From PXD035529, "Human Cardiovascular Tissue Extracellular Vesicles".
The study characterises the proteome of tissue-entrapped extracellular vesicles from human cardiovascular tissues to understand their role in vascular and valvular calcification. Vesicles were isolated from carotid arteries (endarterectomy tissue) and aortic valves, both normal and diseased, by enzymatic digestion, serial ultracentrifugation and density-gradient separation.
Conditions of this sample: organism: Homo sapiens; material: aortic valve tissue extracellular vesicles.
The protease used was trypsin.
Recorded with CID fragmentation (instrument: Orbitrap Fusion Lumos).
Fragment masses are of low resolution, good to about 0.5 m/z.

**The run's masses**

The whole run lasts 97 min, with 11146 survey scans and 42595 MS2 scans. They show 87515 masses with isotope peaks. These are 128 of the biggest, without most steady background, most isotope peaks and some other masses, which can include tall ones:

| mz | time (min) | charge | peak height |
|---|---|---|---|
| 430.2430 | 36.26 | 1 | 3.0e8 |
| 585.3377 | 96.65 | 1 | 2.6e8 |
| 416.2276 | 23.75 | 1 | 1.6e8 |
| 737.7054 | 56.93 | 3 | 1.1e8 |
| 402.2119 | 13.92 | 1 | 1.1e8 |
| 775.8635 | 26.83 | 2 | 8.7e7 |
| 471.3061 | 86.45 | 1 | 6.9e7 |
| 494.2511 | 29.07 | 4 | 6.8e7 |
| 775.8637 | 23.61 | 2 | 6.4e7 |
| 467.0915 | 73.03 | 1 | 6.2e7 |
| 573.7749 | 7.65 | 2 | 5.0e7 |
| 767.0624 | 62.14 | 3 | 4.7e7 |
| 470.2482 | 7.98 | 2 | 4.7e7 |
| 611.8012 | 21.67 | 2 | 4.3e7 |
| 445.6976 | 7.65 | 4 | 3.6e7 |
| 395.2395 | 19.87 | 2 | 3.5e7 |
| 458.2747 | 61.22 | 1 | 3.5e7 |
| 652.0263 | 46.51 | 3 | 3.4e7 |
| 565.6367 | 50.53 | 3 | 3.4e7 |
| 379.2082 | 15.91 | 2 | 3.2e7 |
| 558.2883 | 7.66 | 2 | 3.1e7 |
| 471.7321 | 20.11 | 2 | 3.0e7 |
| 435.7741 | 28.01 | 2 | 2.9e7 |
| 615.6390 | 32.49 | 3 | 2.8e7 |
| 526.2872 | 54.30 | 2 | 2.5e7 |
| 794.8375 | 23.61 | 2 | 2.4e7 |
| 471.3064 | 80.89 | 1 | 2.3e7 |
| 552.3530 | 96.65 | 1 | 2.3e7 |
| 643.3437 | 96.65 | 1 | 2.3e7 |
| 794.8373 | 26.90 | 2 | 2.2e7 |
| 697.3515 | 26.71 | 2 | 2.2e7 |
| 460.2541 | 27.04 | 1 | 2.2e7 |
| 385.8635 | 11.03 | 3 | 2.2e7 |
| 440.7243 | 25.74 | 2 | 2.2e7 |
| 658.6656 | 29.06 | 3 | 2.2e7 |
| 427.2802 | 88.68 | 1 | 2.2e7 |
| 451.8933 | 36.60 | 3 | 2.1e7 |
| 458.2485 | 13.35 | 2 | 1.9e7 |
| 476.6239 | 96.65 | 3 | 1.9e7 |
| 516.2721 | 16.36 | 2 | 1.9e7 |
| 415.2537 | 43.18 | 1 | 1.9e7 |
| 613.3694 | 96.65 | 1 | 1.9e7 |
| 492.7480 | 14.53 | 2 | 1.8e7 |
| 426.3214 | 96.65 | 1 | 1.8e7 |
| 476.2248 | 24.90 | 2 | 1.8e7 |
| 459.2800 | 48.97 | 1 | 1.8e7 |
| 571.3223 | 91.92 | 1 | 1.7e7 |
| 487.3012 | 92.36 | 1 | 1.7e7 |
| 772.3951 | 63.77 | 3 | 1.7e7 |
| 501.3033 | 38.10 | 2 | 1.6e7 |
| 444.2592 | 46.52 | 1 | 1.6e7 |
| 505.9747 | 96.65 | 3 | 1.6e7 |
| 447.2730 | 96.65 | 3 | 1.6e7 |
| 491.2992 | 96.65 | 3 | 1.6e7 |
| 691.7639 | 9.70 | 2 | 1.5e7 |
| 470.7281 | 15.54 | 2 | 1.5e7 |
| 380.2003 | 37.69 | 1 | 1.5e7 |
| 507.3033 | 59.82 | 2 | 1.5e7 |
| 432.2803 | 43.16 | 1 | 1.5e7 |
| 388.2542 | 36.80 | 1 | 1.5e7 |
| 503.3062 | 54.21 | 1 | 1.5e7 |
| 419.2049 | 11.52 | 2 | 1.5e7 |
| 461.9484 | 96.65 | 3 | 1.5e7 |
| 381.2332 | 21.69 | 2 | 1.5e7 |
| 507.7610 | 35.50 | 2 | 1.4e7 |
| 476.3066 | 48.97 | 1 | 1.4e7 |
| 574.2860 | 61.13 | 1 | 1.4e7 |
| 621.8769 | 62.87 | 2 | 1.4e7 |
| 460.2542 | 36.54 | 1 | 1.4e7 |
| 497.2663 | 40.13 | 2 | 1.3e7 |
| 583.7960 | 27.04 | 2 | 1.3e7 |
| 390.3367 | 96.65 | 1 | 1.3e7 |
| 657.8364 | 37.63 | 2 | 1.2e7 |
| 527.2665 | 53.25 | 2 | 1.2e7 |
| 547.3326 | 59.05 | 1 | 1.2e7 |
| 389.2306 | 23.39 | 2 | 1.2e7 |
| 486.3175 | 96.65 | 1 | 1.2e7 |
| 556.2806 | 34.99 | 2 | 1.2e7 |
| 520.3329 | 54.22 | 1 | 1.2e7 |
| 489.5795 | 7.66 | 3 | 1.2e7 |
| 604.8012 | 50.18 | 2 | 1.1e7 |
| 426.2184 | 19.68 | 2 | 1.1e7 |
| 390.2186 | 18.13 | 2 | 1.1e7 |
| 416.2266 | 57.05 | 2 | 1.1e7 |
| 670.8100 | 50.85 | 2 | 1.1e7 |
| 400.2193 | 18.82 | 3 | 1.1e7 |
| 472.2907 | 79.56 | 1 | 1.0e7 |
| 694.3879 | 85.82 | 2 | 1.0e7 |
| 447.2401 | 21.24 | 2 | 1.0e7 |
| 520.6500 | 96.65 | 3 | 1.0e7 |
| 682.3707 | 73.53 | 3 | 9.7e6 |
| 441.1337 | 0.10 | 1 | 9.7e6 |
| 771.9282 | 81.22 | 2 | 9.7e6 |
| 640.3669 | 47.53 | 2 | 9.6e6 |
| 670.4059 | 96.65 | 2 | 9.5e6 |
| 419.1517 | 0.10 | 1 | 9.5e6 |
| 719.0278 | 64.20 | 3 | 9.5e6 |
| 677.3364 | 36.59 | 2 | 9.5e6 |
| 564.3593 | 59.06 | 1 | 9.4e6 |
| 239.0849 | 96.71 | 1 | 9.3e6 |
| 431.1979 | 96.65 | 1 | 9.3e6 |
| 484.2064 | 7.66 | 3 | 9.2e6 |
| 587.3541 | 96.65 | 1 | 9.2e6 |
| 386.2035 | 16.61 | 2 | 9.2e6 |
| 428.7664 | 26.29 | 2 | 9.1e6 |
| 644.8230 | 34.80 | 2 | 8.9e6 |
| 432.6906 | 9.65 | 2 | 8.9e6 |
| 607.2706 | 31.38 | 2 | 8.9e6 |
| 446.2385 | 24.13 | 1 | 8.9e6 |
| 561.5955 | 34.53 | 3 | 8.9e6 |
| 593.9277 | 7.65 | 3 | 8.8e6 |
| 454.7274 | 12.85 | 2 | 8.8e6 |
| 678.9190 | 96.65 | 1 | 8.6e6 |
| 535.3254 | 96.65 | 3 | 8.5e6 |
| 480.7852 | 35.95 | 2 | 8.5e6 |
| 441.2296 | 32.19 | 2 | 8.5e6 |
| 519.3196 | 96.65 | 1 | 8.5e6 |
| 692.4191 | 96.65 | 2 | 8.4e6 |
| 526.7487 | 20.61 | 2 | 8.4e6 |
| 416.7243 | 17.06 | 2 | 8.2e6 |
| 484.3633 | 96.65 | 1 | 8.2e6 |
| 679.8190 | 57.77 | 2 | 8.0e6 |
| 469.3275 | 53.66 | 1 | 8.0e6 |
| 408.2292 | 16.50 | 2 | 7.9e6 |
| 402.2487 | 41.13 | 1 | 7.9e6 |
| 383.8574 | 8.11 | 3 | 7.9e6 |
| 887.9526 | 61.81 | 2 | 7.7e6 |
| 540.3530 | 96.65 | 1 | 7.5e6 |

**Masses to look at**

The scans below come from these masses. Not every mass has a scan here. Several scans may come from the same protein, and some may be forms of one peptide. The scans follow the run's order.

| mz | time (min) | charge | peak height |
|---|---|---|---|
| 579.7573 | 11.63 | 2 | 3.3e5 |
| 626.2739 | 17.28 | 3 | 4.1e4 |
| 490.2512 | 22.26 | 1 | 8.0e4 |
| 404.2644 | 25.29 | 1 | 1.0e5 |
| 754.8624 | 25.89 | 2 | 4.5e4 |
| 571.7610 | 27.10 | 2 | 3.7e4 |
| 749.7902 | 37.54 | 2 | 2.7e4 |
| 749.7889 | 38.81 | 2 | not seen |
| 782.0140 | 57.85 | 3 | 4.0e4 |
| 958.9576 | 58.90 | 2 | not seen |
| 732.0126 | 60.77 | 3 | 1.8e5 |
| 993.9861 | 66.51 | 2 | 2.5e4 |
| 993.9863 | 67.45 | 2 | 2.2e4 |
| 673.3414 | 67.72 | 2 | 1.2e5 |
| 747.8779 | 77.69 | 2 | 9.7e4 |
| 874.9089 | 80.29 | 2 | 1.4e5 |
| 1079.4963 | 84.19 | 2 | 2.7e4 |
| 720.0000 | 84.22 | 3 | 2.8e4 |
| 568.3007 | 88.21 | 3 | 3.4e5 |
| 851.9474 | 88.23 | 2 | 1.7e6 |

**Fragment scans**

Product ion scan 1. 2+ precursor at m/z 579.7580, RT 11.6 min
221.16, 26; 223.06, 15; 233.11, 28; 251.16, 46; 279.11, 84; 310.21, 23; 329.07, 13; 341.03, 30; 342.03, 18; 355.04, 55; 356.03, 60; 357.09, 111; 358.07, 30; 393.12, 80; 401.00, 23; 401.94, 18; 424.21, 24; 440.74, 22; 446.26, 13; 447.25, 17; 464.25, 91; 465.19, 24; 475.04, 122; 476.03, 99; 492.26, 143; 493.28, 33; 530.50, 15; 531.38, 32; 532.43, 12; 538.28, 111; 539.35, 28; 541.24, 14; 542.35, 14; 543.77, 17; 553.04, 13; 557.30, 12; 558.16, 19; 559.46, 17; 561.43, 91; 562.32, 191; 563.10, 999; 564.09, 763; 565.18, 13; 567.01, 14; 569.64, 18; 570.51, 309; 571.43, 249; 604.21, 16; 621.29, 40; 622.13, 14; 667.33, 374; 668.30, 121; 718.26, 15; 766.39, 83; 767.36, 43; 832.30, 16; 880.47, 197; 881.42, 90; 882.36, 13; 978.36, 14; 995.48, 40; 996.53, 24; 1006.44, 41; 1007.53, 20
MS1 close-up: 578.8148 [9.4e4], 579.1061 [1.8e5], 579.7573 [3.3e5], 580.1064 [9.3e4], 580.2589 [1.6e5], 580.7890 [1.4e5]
Peaks accounted for: 251.16 = a2 | 279.11 = b2 | 310.21 = y2 | 393.12 = b3 | 424.21 = y3 | 440.74 = y7++ | 464.25 = a4 | 492.26 = b4 | 493.28 = b4 13C | 538.28 = y4 | 539.35 = y4 13C | 570.51 = precursor-H2O++ | 621.29 = b5 | 622.13 = b5 13C | 667.33 = y5 | 668.30 = y5 13C | 766.39 = y6 | 767.36 = y6 13C | 880.47 = y7 | 881.42 = y7 13C
Suggested sequence: YDNVENNYK (firm)
Protein: Protein of uncharacterized function (DUF2479) (NCTC503_02172, A0A4U9RQE4, Hathewaya histolytica)

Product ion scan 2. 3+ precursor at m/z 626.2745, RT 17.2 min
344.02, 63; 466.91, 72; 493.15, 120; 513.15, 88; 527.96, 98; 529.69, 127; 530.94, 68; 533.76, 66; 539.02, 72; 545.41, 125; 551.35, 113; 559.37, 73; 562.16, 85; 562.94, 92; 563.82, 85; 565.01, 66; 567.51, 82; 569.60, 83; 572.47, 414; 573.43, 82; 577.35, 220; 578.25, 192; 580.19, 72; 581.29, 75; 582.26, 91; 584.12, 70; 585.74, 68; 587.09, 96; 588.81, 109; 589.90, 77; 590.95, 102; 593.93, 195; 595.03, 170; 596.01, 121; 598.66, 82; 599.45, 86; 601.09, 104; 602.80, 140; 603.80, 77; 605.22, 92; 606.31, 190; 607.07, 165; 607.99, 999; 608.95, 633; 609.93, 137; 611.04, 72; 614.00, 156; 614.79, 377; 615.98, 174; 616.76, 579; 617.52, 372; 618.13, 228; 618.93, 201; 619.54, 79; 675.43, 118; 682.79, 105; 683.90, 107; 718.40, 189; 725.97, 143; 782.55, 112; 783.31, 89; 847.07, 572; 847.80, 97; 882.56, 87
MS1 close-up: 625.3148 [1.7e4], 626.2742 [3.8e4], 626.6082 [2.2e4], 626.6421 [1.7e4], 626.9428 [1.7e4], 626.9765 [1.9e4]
Peaks accounted for: 513.15 = b5 | 539.02 = b9++ | 682.79 = y11++ | 718.40 = y12++ | 782.55 = y13++ | 847.07 = y14++ | 882.56 = y15++
Suggested sequence: LAEQAERYDDM(diox)ASAM(ox)K (good)
Protein: 14-3-3 protein eta (YWHAH, Q04917)

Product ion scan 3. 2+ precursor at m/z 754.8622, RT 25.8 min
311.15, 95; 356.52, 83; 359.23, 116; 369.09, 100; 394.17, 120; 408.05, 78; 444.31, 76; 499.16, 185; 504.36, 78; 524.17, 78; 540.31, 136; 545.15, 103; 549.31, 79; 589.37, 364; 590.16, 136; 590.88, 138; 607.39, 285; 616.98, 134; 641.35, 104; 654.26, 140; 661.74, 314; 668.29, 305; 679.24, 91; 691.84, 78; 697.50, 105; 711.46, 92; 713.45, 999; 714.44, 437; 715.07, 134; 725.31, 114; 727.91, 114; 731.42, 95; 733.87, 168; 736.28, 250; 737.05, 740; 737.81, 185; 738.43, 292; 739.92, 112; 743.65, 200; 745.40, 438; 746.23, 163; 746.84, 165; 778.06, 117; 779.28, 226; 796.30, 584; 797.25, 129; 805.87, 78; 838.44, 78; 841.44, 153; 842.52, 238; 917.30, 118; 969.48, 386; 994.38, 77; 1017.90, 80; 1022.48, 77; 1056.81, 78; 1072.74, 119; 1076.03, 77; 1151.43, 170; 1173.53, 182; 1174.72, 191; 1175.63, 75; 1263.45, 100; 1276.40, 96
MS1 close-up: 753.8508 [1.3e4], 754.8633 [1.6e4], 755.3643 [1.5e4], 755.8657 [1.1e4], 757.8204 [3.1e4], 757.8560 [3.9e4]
Peaks accounted for: 311.15 = b2 | 359.23 = y3 | 394.17 = b3-H2O | 540.31 = b4 or y9-H2O++ | 549.31 = y9++ | 668.29 = b5 | 713.45 = y6 | 714.44 = y6 13C | 745.40 = precursor-H2O++ | 779.28 = b6-NH3 | 796.30 = b6 | 797.25 = b6 13C | 841.44 = y7 | 969.48 = y8 | 1263.45 = b10
Suggested sequence: M(diox)FTQQQPQELAR (good)
Protein: BTB/POZ domain-containing protein KCTD12 (KCTD12, Q96CX2)

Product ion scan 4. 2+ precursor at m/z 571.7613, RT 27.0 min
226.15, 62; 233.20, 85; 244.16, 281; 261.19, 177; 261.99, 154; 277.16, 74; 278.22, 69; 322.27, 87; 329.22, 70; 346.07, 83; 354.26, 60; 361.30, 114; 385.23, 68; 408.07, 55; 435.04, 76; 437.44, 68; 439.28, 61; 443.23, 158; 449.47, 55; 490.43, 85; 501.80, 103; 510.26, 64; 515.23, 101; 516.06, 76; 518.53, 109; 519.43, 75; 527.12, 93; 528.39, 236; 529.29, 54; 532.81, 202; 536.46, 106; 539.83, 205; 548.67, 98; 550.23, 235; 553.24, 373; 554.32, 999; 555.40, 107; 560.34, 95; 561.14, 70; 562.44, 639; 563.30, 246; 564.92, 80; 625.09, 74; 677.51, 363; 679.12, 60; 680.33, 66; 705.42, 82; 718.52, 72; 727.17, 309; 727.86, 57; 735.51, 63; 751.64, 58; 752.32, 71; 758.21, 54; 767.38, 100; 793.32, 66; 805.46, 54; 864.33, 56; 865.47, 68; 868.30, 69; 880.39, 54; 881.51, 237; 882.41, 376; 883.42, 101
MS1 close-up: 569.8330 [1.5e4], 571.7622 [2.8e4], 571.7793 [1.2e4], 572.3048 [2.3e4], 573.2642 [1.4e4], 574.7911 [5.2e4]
Peaks accounted for: 226.15 = b2-H2O | 244.16 = b2 | 261.19 = y2 | 562.44 = precursor-H2O++ | 727.17 = y6 | 864.33 = b8-H2O | 865.47 = b8-NH3 | 882.41 = b8 | 883.42 = b8 13C
Suggested sequence: KDGDM(ox)TAFNK (firm)
Protein: Eukaryotic translation initiation factor 4E transporter (EIF4ENIF1, Q9NRA8)

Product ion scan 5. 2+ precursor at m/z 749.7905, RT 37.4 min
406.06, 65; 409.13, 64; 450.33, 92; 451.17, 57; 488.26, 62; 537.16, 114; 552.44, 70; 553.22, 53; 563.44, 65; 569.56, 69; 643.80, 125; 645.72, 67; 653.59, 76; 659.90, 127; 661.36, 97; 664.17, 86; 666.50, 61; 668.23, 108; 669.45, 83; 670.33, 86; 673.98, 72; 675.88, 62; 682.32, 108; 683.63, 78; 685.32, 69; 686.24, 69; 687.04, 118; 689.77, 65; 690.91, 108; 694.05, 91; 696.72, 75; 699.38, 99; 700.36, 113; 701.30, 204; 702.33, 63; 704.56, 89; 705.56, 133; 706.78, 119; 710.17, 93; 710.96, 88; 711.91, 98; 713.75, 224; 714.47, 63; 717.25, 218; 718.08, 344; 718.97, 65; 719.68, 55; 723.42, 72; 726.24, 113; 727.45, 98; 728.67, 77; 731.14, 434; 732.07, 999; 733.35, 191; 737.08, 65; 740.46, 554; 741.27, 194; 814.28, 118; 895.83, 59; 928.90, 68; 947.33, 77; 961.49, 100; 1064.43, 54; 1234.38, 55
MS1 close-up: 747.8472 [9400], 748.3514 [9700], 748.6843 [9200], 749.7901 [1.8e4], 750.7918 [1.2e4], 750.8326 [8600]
Peaks accounted for: 409.13 = b4 | 552.44 = y4 | 682.32 = y5-NH3 | 685.32 = b6 | 699.38 = y5 | 740.46 = precursor-H2O++ | 814.28 = y6 | 947.33 = b8 | 961.49 = y7
Suggested sequence: M(diox)TGSEFDFEEM(ox)K (good)
Protein: Rab GDP dissociation inhibitor beta (GDI2, P50395)

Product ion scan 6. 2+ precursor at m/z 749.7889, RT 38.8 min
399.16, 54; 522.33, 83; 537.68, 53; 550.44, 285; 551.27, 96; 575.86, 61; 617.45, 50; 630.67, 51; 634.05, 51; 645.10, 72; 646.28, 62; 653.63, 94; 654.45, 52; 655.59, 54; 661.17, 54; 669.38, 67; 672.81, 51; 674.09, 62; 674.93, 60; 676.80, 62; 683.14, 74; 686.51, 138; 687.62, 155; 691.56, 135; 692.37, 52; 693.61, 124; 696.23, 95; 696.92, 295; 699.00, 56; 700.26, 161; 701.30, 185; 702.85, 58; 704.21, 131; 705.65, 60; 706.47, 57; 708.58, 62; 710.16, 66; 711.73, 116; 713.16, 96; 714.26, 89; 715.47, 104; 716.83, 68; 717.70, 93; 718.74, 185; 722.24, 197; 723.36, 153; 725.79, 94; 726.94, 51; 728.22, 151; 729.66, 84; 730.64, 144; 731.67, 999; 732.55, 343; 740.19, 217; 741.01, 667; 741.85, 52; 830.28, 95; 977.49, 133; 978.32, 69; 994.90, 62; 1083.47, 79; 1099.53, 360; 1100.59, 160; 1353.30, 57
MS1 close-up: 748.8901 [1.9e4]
Peaks accounted for: no ion series assigned
Suggested sequence: no reliable match

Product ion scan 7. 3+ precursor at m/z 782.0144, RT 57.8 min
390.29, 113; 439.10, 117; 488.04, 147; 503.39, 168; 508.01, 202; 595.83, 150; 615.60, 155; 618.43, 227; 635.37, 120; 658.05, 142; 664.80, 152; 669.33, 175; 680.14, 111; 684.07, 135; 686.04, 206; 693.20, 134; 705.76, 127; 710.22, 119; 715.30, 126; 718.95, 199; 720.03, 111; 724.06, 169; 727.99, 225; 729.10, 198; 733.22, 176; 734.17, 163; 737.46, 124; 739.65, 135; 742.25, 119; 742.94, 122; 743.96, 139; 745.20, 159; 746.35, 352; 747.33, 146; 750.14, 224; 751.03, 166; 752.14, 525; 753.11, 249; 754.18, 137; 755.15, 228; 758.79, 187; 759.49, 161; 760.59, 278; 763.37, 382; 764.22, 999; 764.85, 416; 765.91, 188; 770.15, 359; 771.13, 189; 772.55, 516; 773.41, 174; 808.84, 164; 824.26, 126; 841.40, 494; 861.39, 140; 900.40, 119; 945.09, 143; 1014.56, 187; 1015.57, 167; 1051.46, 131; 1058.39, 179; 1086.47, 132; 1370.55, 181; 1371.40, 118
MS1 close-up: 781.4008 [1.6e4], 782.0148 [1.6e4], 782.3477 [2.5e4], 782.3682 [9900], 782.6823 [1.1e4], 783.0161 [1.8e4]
Peaks accounted for: 503.39 = y4 | 618.43 = y5 | 686.04 = b12++ | 710.22 = b6-H2O | 742.25 = b13++ | 746.35 = y6 | 747.33 = y6 13C | 752.14 = y13++ | 808.84 = y14++ | 824.26 = b7-NH3 | 841.40 = b7 | 861.39 = y7 | 1058.39 = y18++ | 1086.47 = y9-NH3 | 1370.55 = b12 | 1371.40 = b12 13C
Suggested sequence: NDYATM(diox)LPDSTEIDQDTINR (speculative)
Protein: Collagen alpha-2(VI) chain (COL6A2, P12110), if the peptide is right

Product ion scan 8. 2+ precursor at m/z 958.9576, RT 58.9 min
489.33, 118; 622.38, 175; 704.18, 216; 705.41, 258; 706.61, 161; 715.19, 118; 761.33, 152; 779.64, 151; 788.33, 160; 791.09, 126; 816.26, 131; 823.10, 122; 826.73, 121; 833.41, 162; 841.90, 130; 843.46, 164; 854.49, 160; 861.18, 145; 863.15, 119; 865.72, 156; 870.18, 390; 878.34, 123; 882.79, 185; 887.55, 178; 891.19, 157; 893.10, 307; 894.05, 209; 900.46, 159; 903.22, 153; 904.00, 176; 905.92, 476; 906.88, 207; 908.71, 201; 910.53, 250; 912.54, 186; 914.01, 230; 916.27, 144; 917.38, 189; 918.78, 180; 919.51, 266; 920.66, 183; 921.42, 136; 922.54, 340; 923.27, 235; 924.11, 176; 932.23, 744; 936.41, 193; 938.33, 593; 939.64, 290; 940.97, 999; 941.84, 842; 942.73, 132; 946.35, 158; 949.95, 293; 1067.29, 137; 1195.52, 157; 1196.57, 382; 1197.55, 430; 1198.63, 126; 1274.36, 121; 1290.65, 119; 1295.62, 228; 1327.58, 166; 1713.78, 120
Peaks accounted for: no ion series assigned
Suggested sequence: unidentified

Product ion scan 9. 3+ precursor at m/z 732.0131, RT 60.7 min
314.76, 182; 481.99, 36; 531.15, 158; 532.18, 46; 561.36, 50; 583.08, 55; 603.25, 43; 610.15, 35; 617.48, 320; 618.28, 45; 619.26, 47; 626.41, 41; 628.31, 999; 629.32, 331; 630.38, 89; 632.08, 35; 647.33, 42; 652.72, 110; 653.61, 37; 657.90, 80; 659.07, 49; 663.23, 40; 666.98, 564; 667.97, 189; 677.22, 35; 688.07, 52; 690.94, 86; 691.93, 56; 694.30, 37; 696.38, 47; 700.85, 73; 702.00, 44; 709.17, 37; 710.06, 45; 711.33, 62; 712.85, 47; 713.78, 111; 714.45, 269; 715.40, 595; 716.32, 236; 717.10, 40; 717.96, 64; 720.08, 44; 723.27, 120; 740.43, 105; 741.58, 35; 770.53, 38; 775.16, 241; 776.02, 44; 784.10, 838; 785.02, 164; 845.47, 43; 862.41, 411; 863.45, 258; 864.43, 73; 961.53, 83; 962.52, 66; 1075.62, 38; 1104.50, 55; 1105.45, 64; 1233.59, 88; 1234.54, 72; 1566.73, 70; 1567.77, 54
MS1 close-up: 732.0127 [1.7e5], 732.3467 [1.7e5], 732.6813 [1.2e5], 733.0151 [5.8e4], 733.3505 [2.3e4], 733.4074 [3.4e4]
Peaks accounted for: 314.76 = y6++ | 531.15 = y5 | 532.18 = y5 13C | 617.48 = b11++ | 628.31 = y6 | 629.32 = y6 13C | 647.33 = a6 | 652.72 = y18-H2O+++ | 657.90 = b12-H2O++ | 666.98 = b12++ | 715.40 = y7 | 716.32 = y7 13C | 740.43 = b13++ | 775.16 = b14-H2O++ | 784.10 = b14++ | 845.47 = y8-NH3 | 862.41 = y8 | 863.45 = y8 13C | 961.53 = y9 | 1104.50 = b10 | 1233.59 = b11 | 1234.54 = b11 13C | 1566.73 = b14 | 1567.77 = b14 13C
Suggested sequence: YGGLHFSDQVEVFSPPGSDR (good)
Protein: Collagen alpha-2(VI) chain (COL6A2, P12110)

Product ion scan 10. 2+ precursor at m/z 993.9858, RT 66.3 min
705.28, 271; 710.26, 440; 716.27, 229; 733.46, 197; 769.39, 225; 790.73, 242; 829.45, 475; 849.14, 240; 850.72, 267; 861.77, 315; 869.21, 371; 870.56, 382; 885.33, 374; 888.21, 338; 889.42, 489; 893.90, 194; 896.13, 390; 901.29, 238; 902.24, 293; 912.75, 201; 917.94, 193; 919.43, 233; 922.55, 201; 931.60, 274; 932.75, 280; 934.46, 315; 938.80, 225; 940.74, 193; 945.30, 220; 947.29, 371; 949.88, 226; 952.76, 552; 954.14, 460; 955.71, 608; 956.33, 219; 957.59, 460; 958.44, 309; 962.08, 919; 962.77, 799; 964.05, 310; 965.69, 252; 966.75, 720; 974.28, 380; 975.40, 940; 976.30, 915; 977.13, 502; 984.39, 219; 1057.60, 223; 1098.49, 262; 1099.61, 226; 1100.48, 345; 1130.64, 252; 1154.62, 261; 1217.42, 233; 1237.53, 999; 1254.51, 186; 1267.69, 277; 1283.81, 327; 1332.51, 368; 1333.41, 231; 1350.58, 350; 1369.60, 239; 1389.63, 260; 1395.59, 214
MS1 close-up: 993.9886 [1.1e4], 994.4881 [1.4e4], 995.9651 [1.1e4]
Peaks accounted for: 705.28 = y7 | 733.46 = b6-NH3 | 861.77 = y9 | 922.55 = b8 | 1237.53 = y13 | 1350.58 = y14 | 1369.60 = b13
Suggested sequence: NVIM(diox)FLGDGM(ox)GVSTVTAAR (speculative)
Protein: Alkaline phosphatase, tissue-nonspecific isozyme (ALPL, P05186), if the peptide is right

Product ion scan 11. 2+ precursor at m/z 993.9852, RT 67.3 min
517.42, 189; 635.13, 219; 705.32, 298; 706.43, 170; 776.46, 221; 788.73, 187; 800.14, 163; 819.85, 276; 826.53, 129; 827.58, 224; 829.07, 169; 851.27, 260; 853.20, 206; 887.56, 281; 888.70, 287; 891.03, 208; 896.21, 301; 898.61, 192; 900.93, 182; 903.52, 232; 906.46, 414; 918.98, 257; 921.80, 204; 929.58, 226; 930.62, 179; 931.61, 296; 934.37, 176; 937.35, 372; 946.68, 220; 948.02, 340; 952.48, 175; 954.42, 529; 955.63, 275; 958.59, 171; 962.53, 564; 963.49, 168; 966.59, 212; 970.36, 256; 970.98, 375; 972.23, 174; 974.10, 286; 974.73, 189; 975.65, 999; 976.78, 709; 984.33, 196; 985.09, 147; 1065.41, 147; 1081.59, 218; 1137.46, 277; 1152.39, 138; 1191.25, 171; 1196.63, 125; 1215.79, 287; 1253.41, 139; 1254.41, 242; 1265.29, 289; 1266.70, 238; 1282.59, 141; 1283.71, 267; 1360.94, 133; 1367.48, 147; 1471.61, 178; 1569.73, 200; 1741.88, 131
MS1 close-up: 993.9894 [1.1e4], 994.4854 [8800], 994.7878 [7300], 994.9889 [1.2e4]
Peaks accounted for: 517.42 = y5 | 705.32 = y7 | 887.56 = y17++ | 906.46 = b8 | 937.35 = y18++ | 1081.59 = y11 | 1196.63 = y12 | 1253.41 = y13 | 1282.59 = b12 | 1569.73 = b15 | 1741.88 = b17
Suggested sequence: NVIM(ox)FLGDGM(diox)GVSTVTAAR (good)
Protein: Alkaline phosphatase, tissue-nonspecific isozyme (ALPL, P05186)

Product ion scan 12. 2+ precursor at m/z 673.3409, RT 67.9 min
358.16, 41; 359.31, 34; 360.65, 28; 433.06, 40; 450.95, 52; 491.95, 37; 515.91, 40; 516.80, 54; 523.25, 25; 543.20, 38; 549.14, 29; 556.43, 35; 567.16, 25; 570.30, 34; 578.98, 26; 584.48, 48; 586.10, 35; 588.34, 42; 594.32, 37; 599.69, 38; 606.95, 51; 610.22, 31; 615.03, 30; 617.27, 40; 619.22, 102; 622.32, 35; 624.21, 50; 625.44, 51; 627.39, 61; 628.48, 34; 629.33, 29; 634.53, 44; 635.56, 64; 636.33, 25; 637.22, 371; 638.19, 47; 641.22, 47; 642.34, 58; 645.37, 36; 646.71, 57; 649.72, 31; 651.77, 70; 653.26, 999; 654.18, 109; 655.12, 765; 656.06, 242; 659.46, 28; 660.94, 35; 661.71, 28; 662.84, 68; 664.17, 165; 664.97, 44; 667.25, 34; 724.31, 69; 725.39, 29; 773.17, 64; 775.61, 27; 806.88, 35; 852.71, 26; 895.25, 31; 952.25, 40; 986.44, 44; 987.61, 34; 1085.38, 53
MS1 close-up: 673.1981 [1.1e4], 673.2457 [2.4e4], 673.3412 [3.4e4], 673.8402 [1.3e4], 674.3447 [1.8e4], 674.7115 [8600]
Peaks accounted for: 523.25 = b4 | 622.32 = b5 | 653.26 = y5 | 654.18 = y5 13C | 664.17 = precursor-H2O++ | 724.31 = y6 | 725.39 = y6 13C | 986.44 = y8 | 987.61 = y8 13C
Suggested sequence: FLVYVAN(deam)FDEK (speculative)
Protein: Rab GDP dissociation inhibitor beta (GDI2, P50395), if the peptide is right

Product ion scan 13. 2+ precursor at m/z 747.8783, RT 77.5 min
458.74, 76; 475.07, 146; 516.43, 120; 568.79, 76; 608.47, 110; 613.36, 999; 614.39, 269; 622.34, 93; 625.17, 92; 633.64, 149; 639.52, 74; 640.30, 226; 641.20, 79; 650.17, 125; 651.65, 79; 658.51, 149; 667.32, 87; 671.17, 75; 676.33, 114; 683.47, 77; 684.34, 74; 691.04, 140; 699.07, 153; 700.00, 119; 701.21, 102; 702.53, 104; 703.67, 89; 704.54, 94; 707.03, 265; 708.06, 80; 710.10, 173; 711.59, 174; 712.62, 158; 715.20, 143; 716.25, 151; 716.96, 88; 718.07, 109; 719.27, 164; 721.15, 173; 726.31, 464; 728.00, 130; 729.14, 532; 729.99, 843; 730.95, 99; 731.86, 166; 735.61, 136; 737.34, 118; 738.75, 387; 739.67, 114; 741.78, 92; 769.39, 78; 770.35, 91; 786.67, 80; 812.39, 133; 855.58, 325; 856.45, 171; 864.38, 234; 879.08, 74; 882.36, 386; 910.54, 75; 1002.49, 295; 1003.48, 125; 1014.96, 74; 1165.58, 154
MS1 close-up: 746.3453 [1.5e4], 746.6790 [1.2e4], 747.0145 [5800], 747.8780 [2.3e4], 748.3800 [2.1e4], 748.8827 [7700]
Peaks accounted for: 475.07 = b4-H2O | 516.43 = y4 | 613.36 = y5 | 614.39 = y5 13C | 640.30 = b5 | 641.20 = b5 13C | 683.47 = y11++ | 726.31 = y6 | 738.75 = precursor-H2O++ | 769.39 = b6 | 855.58 = y7 | 856.45 = y7 13C | 864.38 = b7-H2O | 882.36 = b7 | 1002.49 = y8 | 1003.48 = y8 13C | 1165.58 = y9
Suggested sequence: EAEYFELPELVR (firm)
Protein: BTB/POZ domain-containing protein KCTD12 (KCTD12, Q96CX2)

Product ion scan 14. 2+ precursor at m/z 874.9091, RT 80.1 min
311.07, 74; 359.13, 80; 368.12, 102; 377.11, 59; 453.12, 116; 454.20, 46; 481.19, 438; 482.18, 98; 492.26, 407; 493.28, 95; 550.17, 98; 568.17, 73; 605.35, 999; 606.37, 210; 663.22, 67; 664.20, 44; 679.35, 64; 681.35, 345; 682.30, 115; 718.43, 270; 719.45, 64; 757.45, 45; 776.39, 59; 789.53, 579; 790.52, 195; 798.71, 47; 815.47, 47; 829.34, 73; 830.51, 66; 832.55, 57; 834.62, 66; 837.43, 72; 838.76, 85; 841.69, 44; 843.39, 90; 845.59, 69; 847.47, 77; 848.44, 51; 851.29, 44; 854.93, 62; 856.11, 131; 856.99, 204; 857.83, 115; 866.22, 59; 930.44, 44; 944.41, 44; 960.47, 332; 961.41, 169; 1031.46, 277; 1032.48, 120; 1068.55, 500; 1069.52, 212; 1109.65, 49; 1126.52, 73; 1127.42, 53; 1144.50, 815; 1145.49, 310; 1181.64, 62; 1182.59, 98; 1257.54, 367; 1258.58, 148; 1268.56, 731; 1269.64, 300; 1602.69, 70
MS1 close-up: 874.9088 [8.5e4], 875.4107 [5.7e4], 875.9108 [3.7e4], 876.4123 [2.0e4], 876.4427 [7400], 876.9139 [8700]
Peaks accounted for: 311.07 = b2 | 359.13 = y3-H2O | 368.12 = b3 | 377.11 = y3 | 453.12 = a4 | 481.19 = b4 | 482.18 = b4 13C | 492.26 = y4 | 493.28 = y4 13C | 550.17 = b5-H2O | 568.17 = b5 | 605.35 = y5 | 606.37 = y5 13C | 663.22 = b6-H2O | 681.35 = b6 | 682.30 = b6 13C | 718.43 = y6 | 719.45 = y6 13C | 789.53 = y7 | 790.52 = y7 13C | 960.47 = b8 | 961.41 = b8 13C | 1031.46 = b9 | 1032.48 = b9 13C | 1068.55 = y9 | 1069.52 = y9 13C | 1126.52 = b10-H2O | 1144.50 = b10 | 1145.49 = b10 13C | 1181.64 = y10 | 1257.54 = b11 | 1258.58 = b11 13C | 1268.56 = y11 | 1269.64 = y11 13C | 1602.69 = b14
Suggested sequence: M(ox)YGISLC(triox)QAILDETK (good)
Protein: Annexin A1 (ANXA1, P04083)

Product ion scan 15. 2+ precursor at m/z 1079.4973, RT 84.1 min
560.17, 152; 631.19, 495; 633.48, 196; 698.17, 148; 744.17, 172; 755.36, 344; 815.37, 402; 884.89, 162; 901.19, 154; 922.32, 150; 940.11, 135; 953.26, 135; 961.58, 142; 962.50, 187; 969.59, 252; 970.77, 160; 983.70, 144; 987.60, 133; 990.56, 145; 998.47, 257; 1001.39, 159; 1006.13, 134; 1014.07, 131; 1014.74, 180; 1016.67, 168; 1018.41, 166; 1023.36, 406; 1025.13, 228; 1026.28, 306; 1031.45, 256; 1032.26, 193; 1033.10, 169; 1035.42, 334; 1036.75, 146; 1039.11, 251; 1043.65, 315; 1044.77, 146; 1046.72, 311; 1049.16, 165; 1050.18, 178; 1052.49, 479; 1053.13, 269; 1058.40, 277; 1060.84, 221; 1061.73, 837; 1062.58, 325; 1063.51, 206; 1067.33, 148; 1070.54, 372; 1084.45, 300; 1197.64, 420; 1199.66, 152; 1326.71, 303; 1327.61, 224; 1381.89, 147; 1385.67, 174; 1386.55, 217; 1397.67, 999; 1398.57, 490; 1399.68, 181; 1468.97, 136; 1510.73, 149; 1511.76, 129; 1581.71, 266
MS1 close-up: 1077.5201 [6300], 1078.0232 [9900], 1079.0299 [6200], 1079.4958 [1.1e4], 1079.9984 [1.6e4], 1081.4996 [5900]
Peaks accounted for: 560.17 = b5-NH3 | 631.19 = b6-NH3 | 755.36 = y6 | 815.37 = b8-NH3 | 961.58 = b9 | 969.59 = y8 | 970.77 = y8 13C | 1070.54 = precursor-H2O++ | 1084.45 = y9 | 1197.64 = y10 | 1326.71 = y11 | 1327.61 = y11 13C | 1385.67 = b13-H2O | 1397.67 = y12 | 1398.57 = y12 13C | 1510.73 = y13 | 1511.76 = y13 13C | 1581.71 = y14
Suggested sequence: QAFDDAIAELDTLNEDSYK (good)
Protein: 14-3-3 protein eta (YWHAH, Q04917)

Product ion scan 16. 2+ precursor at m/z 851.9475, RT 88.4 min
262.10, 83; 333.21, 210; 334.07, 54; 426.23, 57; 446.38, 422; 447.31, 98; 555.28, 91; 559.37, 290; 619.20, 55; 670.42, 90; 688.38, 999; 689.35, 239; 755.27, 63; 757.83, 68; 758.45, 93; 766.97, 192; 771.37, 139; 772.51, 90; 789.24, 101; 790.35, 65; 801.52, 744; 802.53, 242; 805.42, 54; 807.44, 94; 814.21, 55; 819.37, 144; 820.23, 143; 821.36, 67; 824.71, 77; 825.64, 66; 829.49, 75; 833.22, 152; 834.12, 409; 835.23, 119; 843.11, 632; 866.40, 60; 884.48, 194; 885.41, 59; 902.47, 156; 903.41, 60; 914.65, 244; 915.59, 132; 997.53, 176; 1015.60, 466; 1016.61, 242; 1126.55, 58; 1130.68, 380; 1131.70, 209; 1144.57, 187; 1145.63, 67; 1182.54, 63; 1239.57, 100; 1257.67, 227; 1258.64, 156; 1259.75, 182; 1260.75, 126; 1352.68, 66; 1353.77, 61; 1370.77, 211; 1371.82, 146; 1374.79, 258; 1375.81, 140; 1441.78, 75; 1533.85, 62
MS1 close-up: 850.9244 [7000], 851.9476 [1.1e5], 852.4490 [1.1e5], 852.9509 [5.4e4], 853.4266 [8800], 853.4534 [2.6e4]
Peaks accounted for: 262.10 = y2 | 333.21 = y3 | 426.23 = b5-H2O | 446.38 = y4 | 447.31 = y4 13C | 555.28 = b6-H2O | 559.37 = y5 | 670.42 = y6-H2O or b7-H2O | 688.38 = y6 or b7 | 766.97 = y14++ | 771.37 = b8-H2O | 772.51 = b8-H2O 13C | 789.24 = b8 | 790.35 = b8 13C | 801.52 = y7 | 802.53 = y7 13C | 843.11 = precursor-H2O++ | 884.48 = b9-H2O | 885.41 = b9-H2O 13C | 902.47 = b9 | 903.41 = b9 13C | 914.65 = y8 | 915.59 = y8 13C | 997.53 = b10-H2O | 1015.60 = y9 | 1016.61 = y9 13C | 1126.55 = b11-H2O | 1130.68 = y10 | 1131.70 = y10 13C | 1144.57 = b11 | 1145.63 = b11 13C | 1239.57 = b12-H2O | 1257.67 = b12 | 1258.64 = b12 13C | 1259.75 = y11 | 1260.75 = y11 13C | 1352.68 = b13-H2O | 1370.77 = b13 | 1371.82 = b13 13C | 1374.79 = y12 | 1375.81 = y12 13C | 1441.78 = b14
Suggested sequence: GLGTDEDTLIEILASR (firm)
Protein: Annexin A1 (ANXA1, P04083)

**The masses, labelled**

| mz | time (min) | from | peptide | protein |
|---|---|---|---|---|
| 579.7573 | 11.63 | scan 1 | YDNVENNYK | Protein of uncharacterized function (DUF2479) (A0A4U9RQE4) |
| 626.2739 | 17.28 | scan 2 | LAEQAERYDDM(diox)ASAM(ox)K | YWHAH |
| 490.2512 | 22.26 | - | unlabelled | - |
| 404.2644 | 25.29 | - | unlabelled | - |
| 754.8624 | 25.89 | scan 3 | M(diox)FTQQQPQELAR | KCTD12 |
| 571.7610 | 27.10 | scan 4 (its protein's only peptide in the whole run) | KDGDM(ox)TAFNK | EIF4ENIF1 (rests on one peptide) |
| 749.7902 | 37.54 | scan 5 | M(diox)TGSEFDFEEM(ox)K | GDI2 |
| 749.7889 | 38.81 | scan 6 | unlabelled | - |
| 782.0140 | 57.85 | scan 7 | NDYATM(diox)LPDSTEIDQDTINR (only a guess) | COL6A2, if the peptide is right |
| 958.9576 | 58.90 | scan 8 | unlabelled | - |
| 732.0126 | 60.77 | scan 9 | YGGLHFSDQVEVFSPPGSDR | COL6A2 |
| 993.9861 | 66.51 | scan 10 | NVIM(diox)FLGDGM(ox)GVSTVTAAR (only a guess) | ALPL, if the peptide is right |
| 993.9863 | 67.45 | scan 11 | NVIM(ox)FLGDGM(diox)GVSTVTAAR | ALPL |
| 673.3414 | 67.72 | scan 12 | FLVYVAN(deam)FDEK (only a guess) | GDI2, if the peptide is right |
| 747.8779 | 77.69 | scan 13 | EAEYFELPELVR | KCTD12 |
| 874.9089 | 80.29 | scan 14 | M(ox)YGISLC(triox)QAILDETK | ANXA1 |
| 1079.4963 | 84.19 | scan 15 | QAFDDAIAELDTLNEDSYK | YWHAH |
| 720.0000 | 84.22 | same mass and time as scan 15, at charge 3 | QAFDDAIAELDTLNEDSYK | YWHAH |
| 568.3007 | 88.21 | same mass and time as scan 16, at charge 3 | GLGTDEDTLIEILASR | ANXA1 |
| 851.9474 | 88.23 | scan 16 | GLGTDEDTLIEILASR | ANXA1 |

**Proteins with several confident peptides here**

- Scans 2 and 15: 2 peptides of 14-3-3 protein eta (YWHAH, Q04917). These scans cover residues 13-28 and 199-217 of its 246 residues.
- Scans 3 and 13: 2 peptides of BTB/POZ domain-containing protein KCTD12 (KCTD12, Q96CX2). These scans cover residues 63-74 and 116-127 of its 325 residues.
- Scans 14 and 16: 2 peptides of Annexin A1 (ANXA1, P04083). These scans cover residues 129-144 and 318-332 of its 346 residues.